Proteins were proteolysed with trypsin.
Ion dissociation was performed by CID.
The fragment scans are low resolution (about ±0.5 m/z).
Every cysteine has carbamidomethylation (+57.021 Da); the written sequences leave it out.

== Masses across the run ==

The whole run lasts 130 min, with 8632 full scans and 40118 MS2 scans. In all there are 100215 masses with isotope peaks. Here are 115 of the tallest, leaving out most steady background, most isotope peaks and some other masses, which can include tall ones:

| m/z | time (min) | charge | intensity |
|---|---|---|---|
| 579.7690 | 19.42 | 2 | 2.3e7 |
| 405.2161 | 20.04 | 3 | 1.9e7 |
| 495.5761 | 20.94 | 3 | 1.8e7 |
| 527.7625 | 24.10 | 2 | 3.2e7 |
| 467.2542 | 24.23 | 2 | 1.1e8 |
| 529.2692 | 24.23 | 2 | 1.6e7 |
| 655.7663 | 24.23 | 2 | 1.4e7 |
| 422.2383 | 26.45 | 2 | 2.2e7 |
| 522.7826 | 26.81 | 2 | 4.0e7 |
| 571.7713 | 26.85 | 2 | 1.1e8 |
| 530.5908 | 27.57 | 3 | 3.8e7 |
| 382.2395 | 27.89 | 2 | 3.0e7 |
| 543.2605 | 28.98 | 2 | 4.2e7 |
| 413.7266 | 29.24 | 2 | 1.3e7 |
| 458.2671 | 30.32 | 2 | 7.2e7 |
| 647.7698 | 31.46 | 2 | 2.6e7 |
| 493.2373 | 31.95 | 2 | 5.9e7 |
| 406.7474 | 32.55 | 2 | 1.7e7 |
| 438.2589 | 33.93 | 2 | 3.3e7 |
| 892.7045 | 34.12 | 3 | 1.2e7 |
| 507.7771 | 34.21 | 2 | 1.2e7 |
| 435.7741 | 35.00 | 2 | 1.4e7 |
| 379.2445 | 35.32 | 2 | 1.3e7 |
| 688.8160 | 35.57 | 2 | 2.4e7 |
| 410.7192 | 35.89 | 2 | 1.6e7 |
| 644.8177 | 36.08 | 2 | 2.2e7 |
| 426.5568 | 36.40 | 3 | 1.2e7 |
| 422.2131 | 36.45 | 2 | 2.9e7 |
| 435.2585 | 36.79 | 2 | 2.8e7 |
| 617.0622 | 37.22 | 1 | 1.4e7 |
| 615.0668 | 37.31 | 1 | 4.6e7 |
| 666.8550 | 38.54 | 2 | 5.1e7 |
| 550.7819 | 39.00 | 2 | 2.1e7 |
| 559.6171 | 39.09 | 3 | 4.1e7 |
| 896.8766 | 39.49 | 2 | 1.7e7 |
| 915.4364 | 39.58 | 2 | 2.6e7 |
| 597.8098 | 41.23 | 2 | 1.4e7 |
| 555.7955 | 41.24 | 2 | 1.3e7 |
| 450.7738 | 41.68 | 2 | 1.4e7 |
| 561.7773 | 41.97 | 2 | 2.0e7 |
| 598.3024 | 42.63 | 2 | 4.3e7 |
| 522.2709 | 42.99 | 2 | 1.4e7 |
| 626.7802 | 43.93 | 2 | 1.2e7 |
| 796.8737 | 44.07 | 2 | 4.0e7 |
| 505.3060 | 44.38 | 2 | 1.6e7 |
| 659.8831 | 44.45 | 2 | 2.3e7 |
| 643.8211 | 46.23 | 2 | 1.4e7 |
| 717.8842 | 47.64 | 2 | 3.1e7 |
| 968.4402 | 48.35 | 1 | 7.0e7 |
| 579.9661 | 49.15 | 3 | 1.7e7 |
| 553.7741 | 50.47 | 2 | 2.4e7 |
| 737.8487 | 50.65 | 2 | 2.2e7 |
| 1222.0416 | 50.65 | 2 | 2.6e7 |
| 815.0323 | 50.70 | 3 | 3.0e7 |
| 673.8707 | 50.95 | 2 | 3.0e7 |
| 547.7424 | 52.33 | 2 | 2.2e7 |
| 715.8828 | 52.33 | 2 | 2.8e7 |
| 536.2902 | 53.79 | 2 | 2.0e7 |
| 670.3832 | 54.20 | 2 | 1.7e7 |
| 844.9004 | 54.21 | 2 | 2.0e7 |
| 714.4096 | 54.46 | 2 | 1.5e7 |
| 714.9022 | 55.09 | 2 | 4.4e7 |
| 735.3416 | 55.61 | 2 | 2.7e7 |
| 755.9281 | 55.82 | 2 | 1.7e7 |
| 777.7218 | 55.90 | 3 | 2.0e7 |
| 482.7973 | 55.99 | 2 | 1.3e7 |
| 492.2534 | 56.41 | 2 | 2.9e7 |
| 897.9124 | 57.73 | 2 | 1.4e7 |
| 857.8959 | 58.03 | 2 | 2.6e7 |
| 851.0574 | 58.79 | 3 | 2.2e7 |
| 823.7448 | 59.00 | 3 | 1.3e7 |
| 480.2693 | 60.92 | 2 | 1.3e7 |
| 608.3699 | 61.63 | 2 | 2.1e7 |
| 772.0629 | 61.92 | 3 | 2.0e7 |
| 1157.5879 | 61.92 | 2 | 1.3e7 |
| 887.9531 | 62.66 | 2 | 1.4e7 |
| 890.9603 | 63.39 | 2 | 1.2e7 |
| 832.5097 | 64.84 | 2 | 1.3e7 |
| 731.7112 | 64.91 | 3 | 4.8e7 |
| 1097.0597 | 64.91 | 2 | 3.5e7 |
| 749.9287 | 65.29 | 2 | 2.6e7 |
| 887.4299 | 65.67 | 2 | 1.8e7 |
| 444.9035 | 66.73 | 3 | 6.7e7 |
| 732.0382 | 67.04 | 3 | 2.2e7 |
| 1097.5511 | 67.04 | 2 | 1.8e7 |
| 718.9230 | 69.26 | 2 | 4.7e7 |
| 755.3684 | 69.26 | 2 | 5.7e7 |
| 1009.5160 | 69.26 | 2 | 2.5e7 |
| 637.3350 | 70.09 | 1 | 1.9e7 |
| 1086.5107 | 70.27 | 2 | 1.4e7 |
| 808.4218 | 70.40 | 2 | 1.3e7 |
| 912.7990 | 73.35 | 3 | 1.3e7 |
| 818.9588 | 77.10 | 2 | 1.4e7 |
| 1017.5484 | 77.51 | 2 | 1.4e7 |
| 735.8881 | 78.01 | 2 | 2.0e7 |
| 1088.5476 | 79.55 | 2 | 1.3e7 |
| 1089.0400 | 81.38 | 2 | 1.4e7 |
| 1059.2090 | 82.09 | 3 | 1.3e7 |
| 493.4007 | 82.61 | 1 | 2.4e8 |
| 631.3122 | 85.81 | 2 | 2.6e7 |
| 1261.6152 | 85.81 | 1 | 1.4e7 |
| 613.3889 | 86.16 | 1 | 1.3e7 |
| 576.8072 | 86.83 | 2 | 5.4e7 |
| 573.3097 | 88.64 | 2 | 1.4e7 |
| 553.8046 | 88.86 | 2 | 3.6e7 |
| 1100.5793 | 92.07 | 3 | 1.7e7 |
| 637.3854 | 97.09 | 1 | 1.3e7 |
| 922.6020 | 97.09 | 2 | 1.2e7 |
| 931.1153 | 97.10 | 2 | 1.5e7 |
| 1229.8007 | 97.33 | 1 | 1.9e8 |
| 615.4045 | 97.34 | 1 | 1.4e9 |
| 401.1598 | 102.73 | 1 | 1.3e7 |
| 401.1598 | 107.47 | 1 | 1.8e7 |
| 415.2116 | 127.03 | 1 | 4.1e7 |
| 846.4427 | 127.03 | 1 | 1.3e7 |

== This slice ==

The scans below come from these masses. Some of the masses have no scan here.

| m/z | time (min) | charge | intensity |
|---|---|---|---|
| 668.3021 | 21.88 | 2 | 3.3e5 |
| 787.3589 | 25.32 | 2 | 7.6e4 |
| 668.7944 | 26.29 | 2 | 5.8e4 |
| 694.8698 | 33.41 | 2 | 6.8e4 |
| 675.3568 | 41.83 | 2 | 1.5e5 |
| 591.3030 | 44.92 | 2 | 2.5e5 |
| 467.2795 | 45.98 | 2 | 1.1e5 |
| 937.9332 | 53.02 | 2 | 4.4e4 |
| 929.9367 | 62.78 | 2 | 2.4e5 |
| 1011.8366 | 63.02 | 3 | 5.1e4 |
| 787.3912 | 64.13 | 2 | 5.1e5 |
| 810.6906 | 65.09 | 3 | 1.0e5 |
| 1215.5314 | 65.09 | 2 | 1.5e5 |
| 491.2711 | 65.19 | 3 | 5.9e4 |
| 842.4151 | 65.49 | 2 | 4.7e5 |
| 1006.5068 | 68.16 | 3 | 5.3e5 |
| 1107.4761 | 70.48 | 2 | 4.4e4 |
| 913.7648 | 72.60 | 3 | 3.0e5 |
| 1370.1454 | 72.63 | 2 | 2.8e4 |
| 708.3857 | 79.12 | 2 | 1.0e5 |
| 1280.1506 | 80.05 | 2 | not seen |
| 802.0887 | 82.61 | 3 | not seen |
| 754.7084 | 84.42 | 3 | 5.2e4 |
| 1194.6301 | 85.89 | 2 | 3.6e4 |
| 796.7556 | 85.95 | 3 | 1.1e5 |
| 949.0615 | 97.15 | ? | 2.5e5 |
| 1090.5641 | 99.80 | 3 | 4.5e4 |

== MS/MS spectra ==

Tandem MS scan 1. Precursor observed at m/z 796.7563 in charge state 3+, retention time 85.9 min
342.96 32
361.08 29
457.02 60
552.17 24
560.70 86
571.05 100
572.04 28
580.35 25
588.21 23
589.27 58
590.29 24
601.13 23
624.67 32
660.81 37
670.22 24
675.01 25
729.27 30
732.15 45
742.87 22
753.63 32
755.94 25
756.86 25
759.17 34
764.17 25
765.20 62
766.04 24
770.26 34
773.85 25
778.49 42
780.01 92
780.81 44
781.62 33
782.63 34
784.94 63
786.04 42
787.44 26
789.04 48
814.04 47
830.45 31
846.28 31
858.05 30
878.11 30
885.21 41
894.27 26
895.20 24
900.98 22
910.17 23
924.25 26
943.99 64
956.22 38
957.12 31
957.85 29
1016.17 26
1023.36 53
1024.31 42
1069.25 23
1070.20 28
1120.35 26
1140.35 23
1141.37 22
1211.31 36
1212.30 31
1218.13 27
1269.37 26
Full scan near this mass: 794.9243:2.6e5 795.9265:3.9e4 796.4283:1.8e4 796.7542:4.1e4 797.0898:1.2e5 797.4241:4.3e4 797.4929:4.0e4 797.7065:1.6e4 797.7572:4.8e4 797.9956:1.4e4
Interpretation: AIGFIVGANILAAGPFSGGSMNPAR
ID confidence: near certain
Peak identities:
y3: 342.96
a4: 361.08
y4: 457.02
y11²⁺: 560.70
b12²⁺ or y5-NH3: 571.05
y5: 588.21
y12²⁺: 589.27
b6: 601.13
y13²⁺: 624.67
y6: 675.01
b8: 729.27
y7: 732.15
b16²⁺: 756.86
y16-H2O²⁺: 764.17
y8: 789.04
y17²⁺: 830.45
y19²⁺: 894.27
b20²⁺: 900.98
y20²⁺: 943.99
b10: 956.22
y10 or b22²⁺: 1023.36
b11: 1069.25
y11: 1120.35
b12: 1140.35
b13: 1211.31
b13 isotope: 1212.30

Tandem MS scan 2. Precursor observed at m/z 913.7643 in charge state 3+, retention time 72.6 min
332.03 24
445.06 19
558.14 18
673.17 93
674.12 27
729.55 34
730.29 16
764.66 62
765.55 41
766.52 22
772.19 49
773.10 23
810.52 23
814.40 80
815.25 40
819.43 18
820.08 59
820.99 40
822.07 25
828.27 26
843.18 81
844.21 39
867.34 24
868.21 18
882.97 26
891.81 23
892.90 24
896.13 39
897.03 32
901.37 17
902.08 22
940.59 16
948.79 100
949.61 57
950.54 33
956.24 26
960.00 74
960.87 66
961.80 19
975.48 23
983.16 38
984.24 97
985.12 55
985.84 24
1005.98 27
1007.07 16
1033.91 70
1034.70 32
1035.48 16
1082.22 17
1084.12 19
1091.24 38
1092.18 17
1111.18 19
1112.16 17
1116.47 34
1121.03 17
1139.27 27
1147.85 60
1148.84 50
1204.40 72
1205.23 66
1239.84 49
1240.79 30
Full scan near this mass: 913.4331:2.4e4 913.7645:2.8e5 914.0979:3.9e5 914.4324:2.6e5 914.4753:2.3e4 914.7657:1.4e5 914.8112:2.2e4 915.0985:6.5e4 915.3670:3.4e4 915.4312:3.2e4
Interpretation: TAACGGTQCVNSFGDEQLAVDLLANK
ID confidence: very likely
Peak identities:
y3: 332.03
y4: 445.06
y5: 558.14
y6: 673.17
y6 isotope: 674.12
y7: 772.19
y7 isotope: 773.10
y15²⁺: 810.52
b16²⁺: 828.27
y8: 843.18
y8 isotope: 844.21
y16²⁺: 867.34
b18²⁺: 948.79
y9: 956.24
b19-H2O²⁺: 975.48
b19²⁺: 984.24
b20²⁺: 1033.91
b21-H2O²⁺: 1082.22
b21²⁺: 1091.24
y20²⁺: 1111.18
b22²⁺: 1147.85
b23²⁺: 1204.40
b24²⁺: 1239.84

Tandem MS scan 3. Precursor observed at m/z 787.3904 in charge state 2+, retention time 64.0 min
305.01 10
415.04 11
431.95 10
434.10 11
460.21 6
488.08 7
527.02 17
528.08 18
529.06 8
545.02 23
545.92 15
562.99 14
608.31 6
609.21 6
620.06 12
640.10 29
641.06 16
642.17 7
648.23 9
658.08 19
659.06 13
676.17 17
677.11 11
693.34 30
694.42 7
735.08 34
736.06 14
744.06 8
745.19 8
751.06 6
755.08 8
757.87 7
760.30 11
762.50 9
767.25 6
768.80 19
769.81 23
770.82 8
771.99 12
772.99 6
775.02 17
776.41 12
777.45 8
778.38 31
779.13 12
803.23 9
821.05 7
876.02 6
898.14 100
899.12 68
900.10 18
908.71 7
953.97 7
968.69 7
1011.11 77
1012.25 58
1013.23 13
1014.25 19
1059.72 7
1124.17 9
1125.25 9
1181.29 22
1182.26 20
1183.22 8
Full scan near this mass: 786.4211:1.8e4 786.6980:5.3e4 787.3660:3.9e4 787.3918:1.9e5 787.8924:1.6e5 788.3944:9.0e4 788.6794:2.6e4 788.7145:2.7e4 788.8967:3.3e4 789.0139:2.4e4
Interpretation: STGFGLIYDSVESAK
ID confidence: near certain
Peak identities:
y3: 305.01
b5-H2O: 431.95
y4: 434.10
b6-H2O: 545.02
b6: 562.99
y6: 620.06
b7-H2O: 658.08
b7: 676.17
y13²⁺: 693.34
y7: 735.08
y7 isotope: 736.06
p-H2O²⁺: 778.38
b8-H2O: 821.05
y8: 898.14
y8 isotope: 899.12
y9: 1011.11
y9 isotope: 1012.25
y11: 1181.29
y11 isotope: 1182.26

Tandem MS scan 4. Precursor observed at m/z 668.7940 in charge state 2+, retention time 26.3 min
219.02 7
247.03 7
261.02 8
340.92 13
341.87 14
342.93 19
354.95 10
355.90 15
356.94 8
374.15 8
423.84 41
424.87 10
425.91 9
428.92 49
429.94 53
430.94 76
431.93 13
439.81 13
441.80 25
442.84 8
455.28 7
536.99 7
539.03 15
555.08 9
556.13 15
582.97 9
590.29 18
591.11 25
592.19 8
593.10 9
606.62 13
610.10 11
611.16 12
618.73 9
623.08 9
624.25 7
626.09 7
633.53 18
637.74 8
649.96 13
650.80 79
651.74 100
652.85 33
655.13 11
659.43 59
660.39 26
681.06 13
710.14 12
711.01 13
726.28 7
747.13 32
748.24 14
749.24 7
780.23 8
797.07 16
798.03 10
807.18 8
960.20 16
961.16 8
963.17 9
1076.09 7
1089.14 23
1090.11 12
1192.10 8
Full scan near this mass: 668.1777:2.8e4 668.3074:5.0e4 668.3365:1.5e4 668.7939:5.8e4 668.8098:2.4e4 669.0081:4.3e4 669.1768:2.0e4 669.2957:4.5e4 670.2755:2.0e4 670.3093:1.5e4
Interpretation: N[Deamidated]SGNSEGVCGINK
ID confidence: very likely
Alternatives: NSGN[Deamidated]SEGVCGINK (long shot)
These differ only in where the modification sits.
Peak identities under the best match:
y2: 261.02
b4-H2O: 355.90
y4: 430.94
y4 isotope: 431.93
y10²⁺: 539.03
y5: 591.11
y5 isotope: 592.19
y12²⁺: 611.16
p-H2O²⁺: 659.43
y7: 747.13
y7 isotope: 748.24
b10 or y9: 963.17
b11: 1076.09

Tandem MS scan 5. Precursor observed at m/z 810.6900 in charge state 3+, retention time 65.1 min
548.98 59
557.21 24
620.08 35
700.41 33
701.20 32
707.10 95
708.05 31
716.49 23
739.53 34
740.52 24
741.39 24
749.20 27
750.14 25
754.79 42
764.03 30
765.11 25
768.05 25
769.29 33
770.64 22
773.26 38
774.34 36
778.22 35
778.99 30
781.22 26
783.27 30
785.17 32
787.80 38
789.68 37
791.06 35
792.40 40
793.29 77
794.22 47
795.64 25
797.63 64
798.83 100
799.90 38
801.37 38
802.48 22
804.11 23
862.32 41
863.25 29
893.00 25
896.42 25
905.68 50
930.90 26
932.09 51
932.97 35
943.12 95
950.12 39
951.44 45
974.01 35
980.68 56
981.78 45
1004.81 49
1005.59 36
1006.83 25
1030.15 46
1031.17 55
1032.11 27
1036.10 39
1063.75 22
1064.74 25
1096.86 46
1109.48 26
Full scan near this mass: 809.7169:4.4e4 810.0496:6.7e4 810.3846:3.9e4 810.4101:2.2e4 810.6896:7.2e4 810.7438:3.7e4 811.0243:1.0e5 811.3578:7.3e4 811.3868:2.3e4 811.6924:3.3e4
Interpretation: VVDSPCCLVTGEYGWSANMER
ID confidence: very likely
Peak identities:
y4: 548.98
y9²⁺ or b10-H2O²⁺: 557.21
y5: 620.08
y6: 707.10
y6 isotope: 708.05
b14²⁺: 769.29
b15²⁺: 862.32
y7: 893.00
b16²⁺: 905.68
y8: 950.12
b9: 1030.15
b19²⁺: 1063.75

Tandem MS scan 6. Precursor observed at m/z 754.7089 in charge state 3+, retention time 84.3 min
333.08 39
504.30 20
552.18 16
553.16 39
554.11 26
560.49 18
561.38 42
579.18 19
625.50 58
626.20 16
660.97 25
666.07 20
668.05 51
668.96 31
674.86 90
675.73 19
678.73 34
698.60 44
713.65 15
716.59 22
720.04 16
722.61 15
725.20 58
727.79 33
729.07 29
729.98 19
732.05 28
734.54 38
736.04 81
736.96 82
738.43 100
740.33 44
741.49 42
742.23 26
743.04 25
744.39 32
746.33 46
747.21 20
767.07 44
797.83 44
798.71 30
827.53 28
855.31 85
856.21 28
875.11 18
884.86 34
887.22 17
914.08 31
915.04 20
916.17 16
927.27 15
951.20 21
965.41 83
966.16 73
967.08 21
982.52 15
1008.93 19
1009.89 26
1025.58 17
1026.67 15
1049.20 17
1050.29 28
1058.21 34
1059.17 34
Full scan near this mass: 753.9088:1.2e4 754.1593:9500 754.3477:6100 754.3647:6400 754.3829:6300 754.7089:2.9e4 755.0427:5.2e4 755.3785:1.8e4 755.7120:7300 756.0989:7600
Interpretation: VHFPNPEDAIEVFVDGYSVK
ID confidence: near certain
Peak identities:
y3: 333.08
b9²⁺: 504.30
y5: 553.16
b10²⁺: 560.49
b11²⁺: 625.50
y6: 668.05
b12²⁺: 674.86
y7: 767.07
b14²⁺: 797.83
b15²⁺: 855.31
y8: 914.08
y8 isotope: 915.04
b17²⁺: 965.41
b18²⁺: 1008.93
b19²⁺: 1058.21

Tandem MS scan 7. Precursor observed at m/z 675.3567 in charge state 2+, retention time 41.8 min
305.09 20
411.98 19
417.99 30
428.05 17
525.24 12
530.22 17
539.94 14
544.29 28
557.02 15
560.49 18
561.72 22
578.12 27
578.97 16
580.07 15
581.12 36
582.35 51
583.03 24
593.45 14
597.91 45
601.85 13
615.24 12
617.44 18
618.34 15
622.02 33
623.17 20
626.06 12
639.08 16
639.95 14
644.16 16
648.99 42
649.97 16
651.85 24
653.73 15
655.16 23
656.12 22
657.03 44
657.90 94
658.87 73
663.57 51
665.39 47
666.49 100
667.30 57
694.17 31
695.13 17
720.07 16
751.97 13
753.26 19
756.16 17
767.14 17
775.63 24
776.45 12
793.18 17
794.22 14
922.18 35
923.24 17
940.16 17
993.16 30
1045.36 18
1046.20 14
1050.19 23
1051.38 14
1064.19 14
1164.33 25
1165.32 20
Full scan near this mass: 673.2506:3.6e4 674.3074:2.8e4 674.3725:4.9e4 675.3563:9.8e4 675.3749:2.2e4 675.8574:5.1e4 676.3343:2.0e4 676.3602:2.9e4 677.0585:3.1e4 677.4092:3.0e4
Interpretation: NANQEVLYLSAK
ID confidence: near certain
Peak identities:
y4: 417.99
b4: 428.05
b5-NH3: 539.94
b5: 557.02
y5: 581.12
b6-NH3: 639.08
p-H2O²⁺: 666.49
y6: 694.17
y6 isotope: 695.13
y7: 793.18
y8: 922.18
y8 isotope: 923.24
b9: 1045.36
b9 isotope: 1046.20
y10: 1164.33
y10 isotope: 1165.32

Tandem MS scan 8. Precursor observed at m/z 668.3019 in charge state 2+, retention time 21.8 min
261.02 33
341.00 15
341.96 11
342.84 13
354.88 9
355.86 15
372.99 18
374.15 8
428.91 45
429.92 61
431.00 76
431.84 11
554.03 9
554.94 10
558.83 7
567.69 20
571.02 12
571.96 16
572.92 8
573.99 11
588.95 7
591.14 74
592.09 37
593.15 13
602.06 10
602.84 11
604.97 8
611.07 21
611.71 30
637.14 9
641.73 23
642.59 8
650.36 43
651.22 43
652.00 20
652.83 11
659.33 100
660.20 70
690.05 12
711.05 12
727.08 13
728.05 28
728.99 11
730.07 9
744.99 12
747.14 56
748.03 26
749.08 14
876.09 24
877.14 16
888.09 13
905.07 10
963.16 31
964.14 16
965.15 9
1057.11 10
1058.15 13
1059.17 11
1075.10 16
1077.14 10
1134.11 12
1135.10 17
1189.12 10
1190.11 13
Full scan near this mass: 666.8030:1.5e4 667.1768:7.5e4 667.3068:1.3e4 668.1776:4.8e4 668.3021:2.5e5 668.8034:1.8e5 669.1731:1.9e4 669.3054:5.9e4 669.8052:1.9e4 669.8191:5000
Compared with scan 4, the neutral mass is about 0.98 Da lighter. The peaks in common include scan 4's y2, y4, y5 and y7.
Interpretation: NSGNSEGVCGINK
ID confidence: near certain
Peak identities:
y2: 261.02
b4-H2O: 354.88
b4-NH3: 355.86
b4: 372.99
y4: 431.00
y4 isotope: 431.84
y11-H2O²⁺: 558.83
y11²⁺: 567.69
b6-H2O: 571.02
b6-NH3: 571.96
y5-NH3: 573.99
b6: 588.95
y5: 591.14
y5 isotope: 592.09
y12²⁺: 611.71
p-H2O²⁺: 659.33
y6: 690.05
b8-H2O: 727.08
b8-NH3: 728.05
b8-NH3 isotope: 728.99
b8: 744.99
y7: 747.14
y7 isotope: 748.03
y8: 876.09
y8 isotope: 877.14
b9-NH3: 888.09
b9: 905.07
y9: 963.16
y9 isotope: 964.14
b11-H2O: 1057.11
b11-NH3: 1058.15
b11-NH3 isotope: 1059.17
b11: 1075.10
y10: 1077.14
y11: 1134.11
b12: 1189.12

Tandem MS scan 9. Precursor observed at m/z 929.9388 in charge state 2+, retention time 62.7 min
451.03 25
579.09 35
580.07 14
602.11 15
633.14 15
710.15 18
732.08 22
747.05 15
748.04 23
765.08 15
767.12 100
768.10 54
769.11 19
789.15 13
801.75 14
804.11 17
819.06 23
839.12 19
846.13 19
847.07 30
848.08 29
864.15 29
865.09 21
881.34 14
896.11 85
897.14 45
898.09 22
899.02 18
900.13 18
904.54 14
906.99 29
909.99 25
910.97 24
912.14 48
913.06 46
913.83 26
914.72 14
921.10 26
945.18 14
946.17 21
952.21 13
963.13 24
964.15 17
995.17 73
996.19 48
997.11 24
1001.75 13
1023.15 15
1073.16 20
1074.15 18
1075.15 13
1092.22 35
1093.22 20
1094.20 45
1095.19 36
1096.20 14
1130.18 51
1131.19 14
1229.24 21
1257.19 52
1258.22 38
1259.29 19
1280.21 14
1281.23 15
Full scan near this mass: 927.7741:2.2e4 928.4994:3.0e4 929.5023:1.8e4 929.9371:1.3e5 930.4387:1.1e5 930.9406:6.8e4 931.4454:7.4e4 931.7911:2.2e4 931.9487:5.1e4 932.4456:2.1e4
Interpretation: SAENSLYVVEGMQFER
ID confidence: near certain
Peak identities:
y3: 451.03
y4: 579.09
y4 isotope: 580.07
b6: 602.11
y5: 710.15
b7-H2O: 747.05
b7-NH3: 748.04
b7: 765.08
y6: 767.12
y6 isotope: 768.10
b8-H2O: 846.13
b8: 864.15
y7: 896.11
y7 isotope: 897.14
b9-H2O: 945.18
b9-NH3: 946.17
b9: 963.13
b9 isotope: 964.15
y8: 995.17
y8 isotope: 996.19
b10: 1092.22
b10 isotope: 1093.22
y9: 1094.20
y9 isotope: 1095.19
y10: 1257.19
y10 isotope: 1258.22
b12: 1280.21

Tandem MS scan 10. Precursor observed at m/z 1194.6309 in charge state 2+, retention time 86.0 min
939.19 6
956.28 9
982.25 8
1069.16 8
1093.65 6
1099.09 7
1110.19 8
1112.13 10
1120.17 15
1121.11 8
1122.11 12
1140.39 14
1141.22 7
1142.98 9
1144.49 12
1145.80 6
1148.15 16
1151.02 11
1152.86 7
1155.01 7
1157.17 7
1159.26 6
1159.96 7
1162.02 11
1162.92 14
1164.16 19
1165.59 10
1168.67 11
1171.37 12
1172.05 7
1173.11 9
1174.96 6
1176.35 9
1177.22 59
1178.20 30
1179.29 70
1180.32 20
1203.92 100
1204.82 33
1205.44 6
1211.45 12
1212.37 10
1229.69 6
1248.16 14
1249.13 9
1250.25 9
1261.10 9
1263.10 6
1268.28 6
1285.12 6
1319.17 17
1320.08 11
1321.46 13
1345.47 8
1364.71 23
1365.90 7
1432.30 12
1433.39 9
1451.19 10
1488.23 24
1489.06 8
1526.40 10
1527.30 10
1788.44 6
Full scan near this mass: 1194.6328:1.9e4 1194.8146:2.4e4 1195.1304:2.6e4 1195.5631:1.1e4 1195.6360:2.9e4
Interpretation: AIGFIVGANILAAGPFSGGSMNPAR
ID confidence: toss-up
Peak identities:
b10-NH3: 939.19
b10: 956.28
b11: 1069.16
y11: 1120.17
y11 isotope: 1121.11
b12: 1140.39
b12 isotope: 1141.22
y12-H2O: 1159.26
y12: 1177.22
y12 isotope: 1178.20
b13: 1211.45
b13 isotope: 1212.37
y13: 1248.16
y13 isotope: 1249.13
b14: 1268.28
y14: 1319.17
y14 isotope: 1320.08
y15: 1432.30
y15 isotope: 1433.39

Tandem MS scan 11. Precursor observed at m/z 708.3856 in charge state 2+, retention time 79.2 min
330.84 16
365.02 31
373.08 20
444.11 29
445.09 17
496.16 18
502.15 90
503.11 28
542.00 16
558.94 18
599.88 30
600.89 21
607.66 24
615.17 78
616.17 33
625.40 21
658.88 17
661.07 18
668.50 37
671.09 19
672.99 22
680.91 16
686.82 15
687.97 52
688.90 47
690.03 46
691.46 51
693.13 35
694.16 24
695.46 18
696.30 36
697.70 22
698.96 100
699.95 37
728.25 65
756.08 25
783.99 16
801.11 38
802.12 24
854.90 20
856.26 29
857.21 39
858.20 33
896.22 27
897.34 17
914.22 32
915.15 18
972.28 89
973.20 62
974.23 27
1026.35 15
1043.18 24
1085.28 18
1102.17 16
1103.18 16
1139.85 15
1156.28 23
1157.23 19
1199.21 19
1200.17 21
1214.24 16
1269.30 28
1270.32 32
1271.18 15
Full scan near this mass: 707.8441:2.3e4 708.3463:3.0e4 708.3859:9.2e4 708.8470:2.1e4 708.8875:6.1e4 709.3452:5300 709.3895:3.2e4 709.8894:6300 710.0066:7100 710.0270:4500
Interpretation: SENLDEILEIIK
ID confidence: near certain
Peak identities:
b3: 330.84
y6²⁺: 365.02
y3: 373.08
b4: 444.11
y4: 502.15
y4 isotope: 503.11
b5-NH3: 542.00
b5: 558.94
y5: 615.17
y5 isotope: 616.17
b6-NH3: 671.09
b6: 687.97
p-H2O²⁺: 698.96
y6: 728.25
b7: 801.11
b7 isotope: 802.12
y7: 857.21
b8-H2O: 896.22
b8-H2O isotope: 897.34
b8: 914.22
b8 isotope: 915.15
y8: 972.28
y8 isotope: 973.20
b9: 1043.18
y9: 1085.28
b10: 1156.28
b10 isotope: 1157.23
b11: 1269.30

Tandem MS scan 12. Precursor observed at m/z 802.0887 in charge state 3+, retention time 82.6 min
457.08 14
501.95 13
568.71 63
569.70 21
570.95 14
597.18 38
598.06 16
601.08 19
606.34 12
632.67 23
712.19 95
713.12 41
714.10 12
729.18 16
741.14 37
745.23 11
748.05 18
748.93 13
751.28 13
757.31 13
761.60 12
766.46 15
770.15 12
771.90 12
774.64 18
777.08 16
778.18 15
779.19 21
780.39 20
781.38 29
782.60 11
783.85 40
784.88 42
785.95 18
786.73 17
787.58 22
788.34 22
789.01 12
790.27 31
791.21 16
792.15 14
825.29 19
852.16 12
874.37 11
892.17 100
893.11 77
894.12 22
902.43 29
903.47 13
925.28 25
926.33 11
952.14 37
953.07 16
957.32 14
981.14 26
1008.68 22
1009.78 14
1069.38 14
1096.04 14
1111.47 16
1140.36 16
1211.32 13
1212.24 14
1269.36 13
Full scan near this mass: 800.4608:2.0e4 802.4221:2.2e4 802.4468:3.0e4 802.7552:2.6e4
Compared with scan 1, the neutral mass is about 16.00 Da heavier. The peaks in common include that scan's y4. Shifted by that mass, divided by the ion's charge: that scan's y11²⁺ to 568.71, y12²⁺ to 597.18, y13²⁺ to 632.67, y19²⁺ to 902.43, y20²⁺ to 952.14.
Interpretation: AIGFIVGANILAAGPFSGGSM[Oxidation]NPAR
ID confidence: near certain
Peak identities:
y4: 457.08
y11²⁺: 568.71
b12²⁺: 570.95
y12²⁺: 597.18
b13²⁺: 606.34
y13²⁺: 632.67
y16²⁺: 781.38
y9-H2O or y18²⁺: 874.37
y9 or b20-H2O²⁺: 892.17
y19²⁺: 902.43
y20²⁺: 952.14
y21²⁺: 1008.68

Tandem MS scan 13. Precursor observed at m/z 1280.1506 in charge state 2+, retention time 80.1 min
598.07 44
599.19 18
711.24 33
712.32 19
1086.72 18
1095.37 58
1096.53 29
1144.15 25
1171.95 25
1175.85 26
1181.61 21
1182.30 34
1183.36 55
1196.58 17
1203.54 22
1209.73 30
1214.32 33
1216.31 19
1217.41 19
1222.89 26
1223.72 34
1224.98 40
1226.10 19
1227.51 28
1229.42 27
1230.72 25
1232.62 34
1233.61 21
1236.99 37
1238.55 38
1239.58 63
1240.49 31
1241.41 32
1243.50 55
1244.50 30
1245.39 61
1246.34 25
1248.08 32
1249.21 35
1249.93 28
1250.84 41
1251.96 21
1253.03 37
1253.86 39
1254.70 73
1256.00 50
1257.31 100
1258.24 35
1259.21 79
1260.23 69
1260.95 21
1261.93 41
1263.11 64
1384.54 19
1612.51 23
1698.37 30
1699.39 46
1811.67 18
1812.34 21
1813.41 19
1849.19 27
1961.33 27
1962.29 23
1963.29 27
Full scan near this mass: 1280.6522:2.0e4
Interpretation: WSACSGVLSWQDSPSTVLPIIQK
ID confidence: very likely
Peak identities:
y5: 598.07
y5 isotope: 599.19
y6: 711.24
y6 isotope: 712.32
y10: 1095.37
y10 isotope: 1096.53
y11: 1182.30
y16: 1811.67

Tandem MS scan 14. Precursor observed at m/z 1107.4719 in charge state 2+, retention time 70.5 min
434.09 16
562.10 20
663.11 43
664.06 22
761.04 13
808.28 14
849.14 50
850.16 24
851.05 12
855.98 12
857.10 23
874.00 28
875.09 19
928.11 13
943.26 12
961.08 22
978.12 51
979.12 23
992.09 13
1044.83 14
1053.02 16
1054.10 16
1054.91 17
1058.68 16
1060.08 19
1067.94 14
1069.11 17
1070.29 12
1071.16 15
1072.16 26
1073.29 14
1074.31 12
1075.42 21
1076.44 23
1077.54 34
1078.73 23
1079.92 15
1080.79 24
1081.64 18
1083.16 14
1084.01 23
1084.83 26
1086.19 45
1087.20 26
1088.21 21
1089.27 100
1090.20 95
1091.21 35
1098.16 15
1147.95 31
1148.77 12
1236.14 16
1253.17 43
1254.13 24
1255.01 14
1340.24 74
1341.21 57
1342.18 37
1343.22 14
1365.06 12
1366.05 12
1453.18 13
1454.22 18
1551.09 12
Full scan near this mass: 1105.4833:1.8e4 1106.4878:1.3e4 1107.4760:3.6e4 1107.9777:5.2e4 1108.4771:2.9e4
Interpretation: DDEGTNELSFQEWTQQMR
ID confidence: near certain
Peak identities:
y3: 434.09
y4: 562.10
y5: 663.11
y5 isotope: 664.06
b7: 761.04
y6: 849.14
y6 isotope: 850.16
b8-H2O: 855.98
b8-NH3: 857.10
b8: 874.00
b8 isotope: 875.09
b9: 961.08
y7: 978.12
y7 isotope: 979.12
y16²⁺: 992.09
p-H2O²⁺: 1098.16
b11: 1236.14
y9: 1253.17
y9 isotope: 1254.13
y10: 1340.24
y10 isotope: 1341.21
b12: 1365.06
b12 isotope: 1366.05

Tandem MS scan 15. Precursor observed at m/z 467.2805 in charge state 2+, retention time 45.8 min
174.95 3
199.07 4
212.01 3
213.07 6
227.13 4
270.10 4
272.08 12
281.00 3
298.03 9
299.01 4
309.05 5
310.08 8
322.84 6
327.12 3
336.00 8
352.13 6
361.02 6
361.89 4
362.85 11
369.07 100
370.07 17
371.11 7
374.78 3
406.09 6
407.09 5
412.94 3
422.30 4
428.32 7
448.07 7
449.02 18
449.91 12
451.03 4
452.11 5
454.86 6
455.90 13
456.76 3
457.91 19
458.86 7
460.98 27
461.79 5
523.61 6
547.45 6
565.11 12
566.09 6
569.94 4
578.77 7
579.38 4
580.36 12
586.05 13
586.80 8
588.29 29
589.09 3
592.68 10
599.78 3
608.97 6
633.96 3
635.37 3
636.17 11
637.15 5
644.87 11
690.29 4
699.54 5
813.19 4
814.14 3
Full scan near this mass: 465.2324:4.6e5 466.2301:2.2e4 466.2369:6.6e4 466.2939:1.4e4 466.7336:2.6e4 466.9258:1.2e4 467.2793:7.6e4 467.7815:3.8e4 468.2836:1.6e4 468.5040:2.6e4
Interpretation: [Acetyl]-AAIAVPPPR
ID confidence: long shot
Peak identities:
y1: 174.95
a3: 270.10
y2: 272.08
b3: 298.03
y3 or b4: 369.07
y4-NH3: 449.02
b6 or y5: 565.11
y6: 636.17
y6 isotope: 637.15

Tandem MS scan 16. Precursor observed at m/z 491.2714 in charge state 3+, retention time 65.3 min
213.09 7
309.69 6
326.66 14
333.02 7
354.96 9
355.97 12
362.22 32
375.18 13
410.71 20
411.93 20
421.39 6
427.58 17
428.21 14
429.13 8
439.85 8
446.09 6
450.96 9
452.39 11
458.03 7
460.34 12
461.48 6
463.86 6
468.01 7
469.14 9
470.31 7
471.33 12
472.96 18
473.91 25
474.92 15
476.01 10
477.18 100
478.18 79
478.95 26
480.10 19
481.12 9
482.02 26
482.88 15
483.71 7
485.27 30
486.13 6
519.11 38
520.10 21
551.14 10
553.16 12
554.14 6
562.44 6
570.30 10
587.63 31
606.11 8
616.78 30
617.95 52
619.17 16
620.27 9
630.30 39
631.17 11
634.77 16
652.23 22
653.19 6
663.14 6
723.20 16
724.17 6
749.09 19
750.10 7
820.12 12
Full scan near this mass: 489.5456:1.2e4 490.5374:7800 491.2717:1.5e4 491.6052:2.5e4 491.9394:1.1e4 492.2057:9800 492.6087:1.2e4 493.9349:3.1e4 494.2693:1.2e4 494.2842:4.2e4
Interpretation: IVSGPVVAMVWEGK
ID confidence: near certain
Peak identities:
b2: 213.09
y5²⁺: 309.69
b7²⁺: 326.66
y3: 333.02
b8²⁺: 362.22
y6²⁺: 375.18
y7²⁺: 410.71
b9²⁺: 427.58
y8²⁺: 460.34
b10²⁺: 477.18
p-H2O³⁺: 485.27
y4: 519.11
b6: 553.16
b11²⁺: 570.30
y5: 617.95
y12²⁺: 630.30
b12²⁺: 634.77
b7: 652.23
b7 isotope: 653.19
b13²⁺: 663.14
b8: 723.20
b8 isotope: 724.17
y6: 749.09
y6 isotope: 750.10
y7: 820.12

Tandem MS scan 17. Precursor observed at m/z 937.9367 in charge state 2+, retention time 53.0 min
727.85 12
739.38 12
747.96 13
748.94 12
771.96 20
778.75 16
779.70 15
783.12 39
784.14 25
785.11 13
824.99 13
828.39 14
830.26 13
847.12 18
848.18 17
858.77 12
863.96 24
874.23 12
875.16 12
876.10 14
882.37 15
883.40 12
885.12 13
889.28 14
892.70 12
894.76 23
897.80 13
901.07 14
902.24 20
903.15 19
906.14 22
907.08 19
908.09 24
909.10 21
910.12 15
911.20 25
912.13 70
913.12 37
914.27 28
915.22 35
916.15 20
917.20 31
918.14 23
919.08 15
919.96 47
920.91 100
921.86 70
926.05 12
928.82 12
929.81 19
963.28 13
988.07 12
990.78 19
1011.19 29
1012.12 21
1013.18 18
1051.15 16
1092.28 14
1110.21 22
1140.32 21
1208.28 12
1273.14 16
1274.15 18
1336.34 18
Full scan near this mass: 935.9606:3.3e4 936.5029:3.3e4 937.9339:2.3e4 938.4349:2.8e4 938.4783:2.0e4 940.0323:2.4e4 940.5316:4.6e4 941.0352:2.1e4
Relative to scan 9, the neutral mass is about 16.00 Da heavier. The peaks in common include scan 9's b9 and b10. Moved by the same mass: scan 9's y6 to 783.12, y7 to 912.13, y8 to 1011.19, y9 to 1110.21.
Interpretation: SAENSLYVVEGM[Oxidation]QFER
ID confidence: very likely
Peak identities:
y6: 783.12
y6 isotope: 784.14
b8-NH3: 847.12
y7: 912.13
y7 isotope: 913.12
p-H2O²⁺: 928.82
b9: 963.28
y8: 1011.19
y8 isotope: 1012.12
b10: 1092.28
y9: 1110.21

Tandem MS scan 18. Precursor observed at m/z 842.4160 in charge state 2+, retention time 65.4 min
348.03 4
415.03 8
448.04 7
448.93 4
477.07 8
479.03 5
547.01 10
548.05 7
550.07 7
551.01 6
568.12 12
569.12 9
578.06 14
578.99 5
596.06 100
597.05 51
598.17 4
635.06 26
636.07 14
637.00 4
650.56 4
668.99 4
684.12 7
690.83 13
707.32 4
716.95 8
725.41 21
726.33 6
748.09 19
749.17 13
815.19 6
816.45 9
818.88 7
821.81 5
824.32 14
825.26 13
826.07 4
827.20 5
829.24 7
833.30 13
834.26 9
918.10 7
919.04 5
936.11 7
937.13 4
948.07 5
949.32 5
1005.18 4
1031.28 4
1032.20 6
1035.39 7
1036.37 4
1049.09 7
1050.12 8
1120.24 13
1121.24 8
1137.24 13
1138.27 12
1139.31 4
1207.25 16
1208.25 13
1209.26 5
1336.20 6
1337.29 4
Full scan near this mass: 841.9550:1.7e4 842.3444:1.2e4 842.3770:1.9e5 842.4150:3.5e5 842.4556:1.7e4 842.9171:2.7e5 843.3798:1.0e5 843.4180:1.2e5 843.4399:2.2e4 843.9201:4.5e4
Interpretation: unknown

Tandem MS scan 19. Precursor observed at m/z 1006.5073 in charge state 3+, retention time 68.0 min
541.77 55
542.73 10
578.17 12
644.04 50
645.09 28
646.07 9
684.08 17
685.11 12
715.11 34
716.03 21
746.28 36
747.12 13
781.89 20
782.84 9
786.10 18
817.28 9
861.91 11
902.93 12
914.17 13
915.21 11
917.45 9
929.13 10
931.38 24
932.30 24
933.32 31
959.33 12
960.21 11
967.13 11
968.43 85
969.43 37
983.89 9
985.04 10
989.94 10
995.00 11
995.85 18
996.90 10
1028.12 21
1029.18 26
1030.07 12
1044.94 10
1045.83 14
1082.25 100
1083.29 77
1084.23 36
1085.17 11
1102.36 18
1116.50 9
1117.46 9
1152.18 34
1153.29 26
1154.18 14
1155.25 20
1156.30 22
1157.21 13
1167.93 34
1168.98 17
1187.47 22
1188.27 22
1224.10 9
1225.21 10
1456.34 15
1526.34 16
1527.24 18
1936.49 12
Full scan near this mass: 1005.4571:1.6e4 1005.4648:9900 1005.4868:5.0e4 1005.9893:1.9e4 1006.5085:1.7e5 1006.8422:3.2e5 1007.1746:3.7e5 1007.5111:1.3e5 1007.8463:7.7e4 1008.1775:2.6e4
Interpretation: NVEDLIMNVGAGGGGAAPVAAAPAGAAAPAAEEK
ID confidence: near certain
Peak identities:
y12²⁺: 541.77
y6: 644.04
y6 isotope: 645.09
b6: 684.08
y7: 715.11
y17²⁺: 746.28
y18²⁺: 781.89
y8: 786.10
y19²⁺: 817.28
b19²⁺: 861.91
y22²⁺: 902.93
y10: 914.17
b8: 929.13
y23²⁺: 931.38
b21²⁺: 933.32
b22-H2O²⁺: 959.33
y24²⁺ or y11-H2O: 967.13
b22²⁺: 968.43
b9: 1028.12
y26²⁺: 1044.94
y12: 1082.25
y12 isotope: 1083.29
y27²⁺: 1102.36
b26²⁺: 1116.50
b27²⁺: 1152.18
y13: 1153.29
y13 isotope: 1154.18
b11: 1156.30
b11 isotope: 1157.21
y28²⁺: 1167.93
b28²⁺: 1187.47
y29²⁺: 1224.10
b17: 1526.34
b17 isotope: 1527.24

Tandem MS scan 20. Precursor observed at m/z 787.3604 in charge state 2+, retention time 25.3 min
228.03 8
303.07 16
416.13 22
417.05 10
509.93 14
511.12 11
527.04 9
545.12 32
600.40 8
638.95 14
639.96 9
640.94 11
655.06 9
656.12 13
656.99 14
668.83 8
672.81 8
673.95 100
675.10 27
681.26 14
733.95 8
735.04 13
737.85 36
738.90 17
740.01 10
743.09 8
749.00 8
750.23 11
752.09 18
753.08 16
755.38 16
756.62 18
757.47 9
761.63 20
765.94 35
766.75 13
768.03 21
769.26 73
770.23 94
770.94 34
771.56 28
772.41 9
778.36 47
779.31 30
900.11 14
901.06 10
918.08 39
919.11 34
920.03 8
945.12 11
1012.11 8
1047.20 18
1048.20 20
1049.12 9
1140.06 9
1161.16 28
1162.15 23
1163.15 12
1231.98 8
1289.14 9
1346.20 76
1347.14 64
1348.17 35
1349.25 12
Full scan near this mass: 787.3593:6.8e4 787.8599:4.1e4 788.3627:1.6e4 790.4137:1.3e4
Interpretation: VQGGANEEDEELQR
ID confidence: near certain
Peak identities:
b2: 228.03
y2: 303.07
y3: 416.13
b6-NH3: 509.93
b6: 527.04
y4: 545.12
b7-NH3: 638.95
b7 or y5-H2O: 656.12
y5-NH3: 656.99
y5: 673.95
y5 isotope: 675.10
y13²⁺: 737.85
b8-NH3: 768.03
p-H2O²⁺: 778.36
b9: 900.11
b9 isotope: 901.06
y7: 918.08
b10-NH3: 1012.11
y8: 1047.20
b11-H2O: 1140.06
y9: 1161.16
y9 isotope: 1162.15
y11: 1289.14
y12: 1346.20
y12 isotope: 1347.14

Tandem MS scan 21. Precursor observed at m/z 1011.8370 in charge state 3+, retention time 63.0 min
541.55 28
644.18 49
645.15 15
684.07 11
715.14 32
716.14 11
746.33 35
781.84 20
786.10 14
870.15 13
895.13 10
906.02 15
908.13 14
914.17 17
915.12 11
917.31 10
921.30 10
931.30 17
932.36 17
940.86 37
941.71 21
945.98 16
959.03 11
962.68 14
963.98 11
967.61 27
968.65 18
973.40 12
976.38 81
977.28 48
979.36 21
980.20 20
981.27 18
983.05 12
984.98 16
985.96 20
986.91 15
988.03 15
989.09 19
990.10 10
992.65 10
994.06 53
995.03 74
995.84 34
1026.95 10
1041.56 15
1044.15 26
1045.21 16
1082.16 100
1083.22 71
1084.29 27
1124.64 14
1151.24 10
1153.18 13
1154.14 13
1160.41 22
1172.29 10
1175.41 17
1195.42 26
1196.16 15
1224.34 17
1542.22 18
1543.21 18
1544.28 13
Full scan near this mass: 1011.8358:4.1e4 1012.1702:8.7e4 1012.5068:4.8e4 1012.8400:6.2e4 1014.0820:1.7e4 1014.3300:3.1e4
Against scan 19, this peptide measures about 15.99 Da heavier. Shared peaks include scan 19's y6, y7, y8, y10, y12, y17²⁺, y18²⁺ and y23²⁺. Moved by the same mass, divided by the ion's charge: that scan's b11 to 1172.29, b21²⁺ to 940.86, b22²⁺ to 976.38, b26²⁺ to 1124.64, b28²⁺ to 1195.42.
Interpretation: NVEDLIM[Oxidation]NVGAGGGGAAPVAAAPAGAAAPAAEEK
ID confidence: very likely
Peak identities:
y6: 644.18
y6 isotope: 645.15
b6: 684.07
y7: 715.14
y7 isotope: 716.14
y17²⁺: 746.33
y18²⁺: 781.84
y8: 786.10
y10: 914.17
y10 isotope: 915.12
y23²⁺: 931.30
b21²⁺: 940.86
b22²⁺: 976.38
y25²⁺: 995.03
y12: 1082.16
y12 isotope: 1083.22
b26²⁺: 1124.64
b11: 1172.29
y28²⁺: 1175.41
b28²⁺: 1195.42
y14: 1224.34

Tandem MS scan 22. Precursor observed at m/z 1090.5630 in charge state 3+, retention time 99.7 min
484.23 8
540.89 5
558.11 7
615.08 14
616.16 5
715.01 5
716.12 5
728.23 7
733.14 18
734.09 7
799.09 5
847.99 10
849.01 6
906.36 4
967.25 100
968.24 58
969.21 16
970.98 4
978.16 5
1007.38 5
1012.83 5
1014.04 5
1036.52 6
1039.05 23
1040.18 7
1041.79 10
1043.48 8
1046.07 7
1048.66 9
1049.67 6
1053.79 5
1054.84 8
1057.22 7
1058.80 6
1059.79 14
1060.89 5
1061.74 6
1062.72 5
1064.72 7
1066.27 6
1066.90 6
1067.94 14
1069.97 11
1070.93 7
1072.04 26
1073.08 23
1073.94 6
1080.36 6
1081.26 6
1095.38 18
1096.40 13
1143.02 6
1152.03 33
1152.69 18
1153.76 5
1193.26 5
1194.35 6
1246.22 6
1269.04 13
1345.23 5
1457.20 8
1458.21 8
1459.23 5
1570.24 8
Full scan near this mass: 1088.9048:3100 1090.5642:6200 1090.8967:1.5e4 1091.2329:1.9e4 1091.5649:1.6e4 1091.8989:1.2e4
Interpretation: GFSAADAIDPTSILVEDCDVLIPAALGGVINR
ID confidence: very likely
Peak identities:
y5: 558.11
y6: 615.08
y6 isotope: 616.16
b8-H2O: 715.01
y7: 728.23
b8: 733.14
b8 isotope: 734.09
y8: 799.09
b9: 847.99
b9 isotope: 849.01
y17²⁺: 906.36
y10: 967.25
y10 isotope: 968.24
b20²⁺: 1039.05
y20-H2O²⁺: 1059.79
y11: 1080.36
b21²⁺: 1095.38
b22²⁺: 1152.03
b13: 1246.22
y24²⁺: 1269.04

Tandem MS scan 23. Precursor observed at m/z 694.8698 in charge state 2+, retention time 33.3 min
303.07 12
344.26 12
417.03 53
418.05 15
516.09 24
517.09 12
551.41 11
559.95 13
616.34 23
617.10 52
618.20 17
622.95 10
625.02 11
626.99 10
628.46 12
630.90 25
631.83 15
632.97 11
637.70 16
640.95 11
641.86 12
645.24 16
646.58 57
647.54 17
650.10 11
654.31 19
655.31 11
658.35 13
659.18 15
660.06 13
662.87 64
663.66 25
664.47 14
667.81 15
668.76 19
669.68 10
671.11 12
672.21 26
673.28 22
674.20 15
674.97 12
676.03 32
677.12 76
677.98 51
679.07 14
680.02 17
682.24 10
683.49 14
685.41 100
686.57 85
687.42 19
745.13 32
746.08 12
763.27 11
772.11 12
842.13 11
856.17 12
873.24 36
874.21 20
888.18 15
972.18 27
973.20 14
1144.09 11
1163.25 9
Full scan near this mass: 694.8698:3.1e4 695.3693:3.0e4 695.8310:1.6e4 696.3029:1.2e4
Interpretation: VGLM[Oxidation]VQQTVNQR
ID confidence: near certain
Peak identities:
y2: 303.07
y3 or b4: 417.03
y4 or b5: 516.09
y5: 617.10
y5 isotope: 618.20
y11²⁺: 645.24
p-H2O²⁺: 685.41
y6: 745.13
y6 isotope: 746.08
b8-NH3 or y7-NH3: 856.17
y7: 873.24
y7 isotope: 874.21
y8 or b9: 972.18

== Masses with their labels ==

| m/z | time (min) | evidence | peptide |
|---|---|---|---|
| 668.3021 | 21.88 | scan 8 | NSGNSEGVCGINK |
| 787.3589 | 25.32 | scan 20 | VQGGANEEDEELQR |
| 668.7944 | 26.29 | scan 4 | N[Deamidated]SGNSEGVCGINK (site uncertain) |
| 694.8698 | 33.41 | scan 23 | VGLM[Oxidation]VQQTVNQR |
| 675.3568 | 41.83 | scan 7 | NANQEVLYLSAK |
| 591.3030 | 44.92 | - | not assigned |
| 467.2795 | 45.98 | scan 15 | [Acetyl]-AAIAVPPPR (only a guess) |
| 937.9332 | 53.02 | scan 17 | SAENSLYVVEGM[Oxidation]QFER |
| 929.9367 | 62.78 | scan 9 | SAENSLYVVEGMQFER |
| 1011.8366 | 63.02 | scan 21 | NVEDLIM[Oxidation]NVGAGGGGAAPVAAAPAGAAAPAAEEK |
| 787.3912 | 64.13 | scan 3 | STGFGLIYDSVESAK |
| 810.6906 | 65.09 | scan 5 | VVDSPCCLVTGEYGWSANMER |
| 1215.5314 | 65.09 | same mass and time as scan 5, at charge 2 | VVDSPCCLVTGEYGWSANMER |
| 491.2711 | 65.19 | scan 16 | IVSGPVVAMVWEGK |
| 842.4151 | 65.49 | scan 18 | not assigned |
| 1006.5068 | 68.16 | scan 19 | NVEDLIMNVGAGGGGAAPVAAAPAGAAAPAAEEK |
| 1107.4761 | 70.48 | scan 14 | DDEGTNELSFQEWTQQMR |
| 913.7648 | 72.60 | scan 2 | TAACGGTQCVNSFGDEQLAVDLLANK |
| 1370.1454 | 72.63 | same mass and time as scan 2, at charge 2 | TAACGGTQCVNSFGDEQLAVDLLANK |
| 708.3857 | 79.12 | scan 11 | SENLDEILEIIK |
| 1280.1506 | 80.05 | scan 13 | WSACSGVLSWQDSPSTVLPIIQK |
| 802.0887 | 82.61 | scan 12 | AIGFIVGANILAAGPFSGGSM[Oxidation]NPAR |
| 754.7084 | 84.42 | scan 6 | VHFPNPEDAIEVFVDGYSVK |
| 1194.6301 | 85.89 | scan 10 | AIGFIVGANILAAGPFSGGSMNPAR (only a guess) |
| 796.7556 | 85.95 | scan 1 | AIGFIVGANILAAGPFSGGSMNPAR |
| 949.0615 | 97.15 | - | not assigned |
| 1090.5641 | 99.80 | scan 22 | GFSAADAIDPTSILVEDCDVLIPAALGGVINR |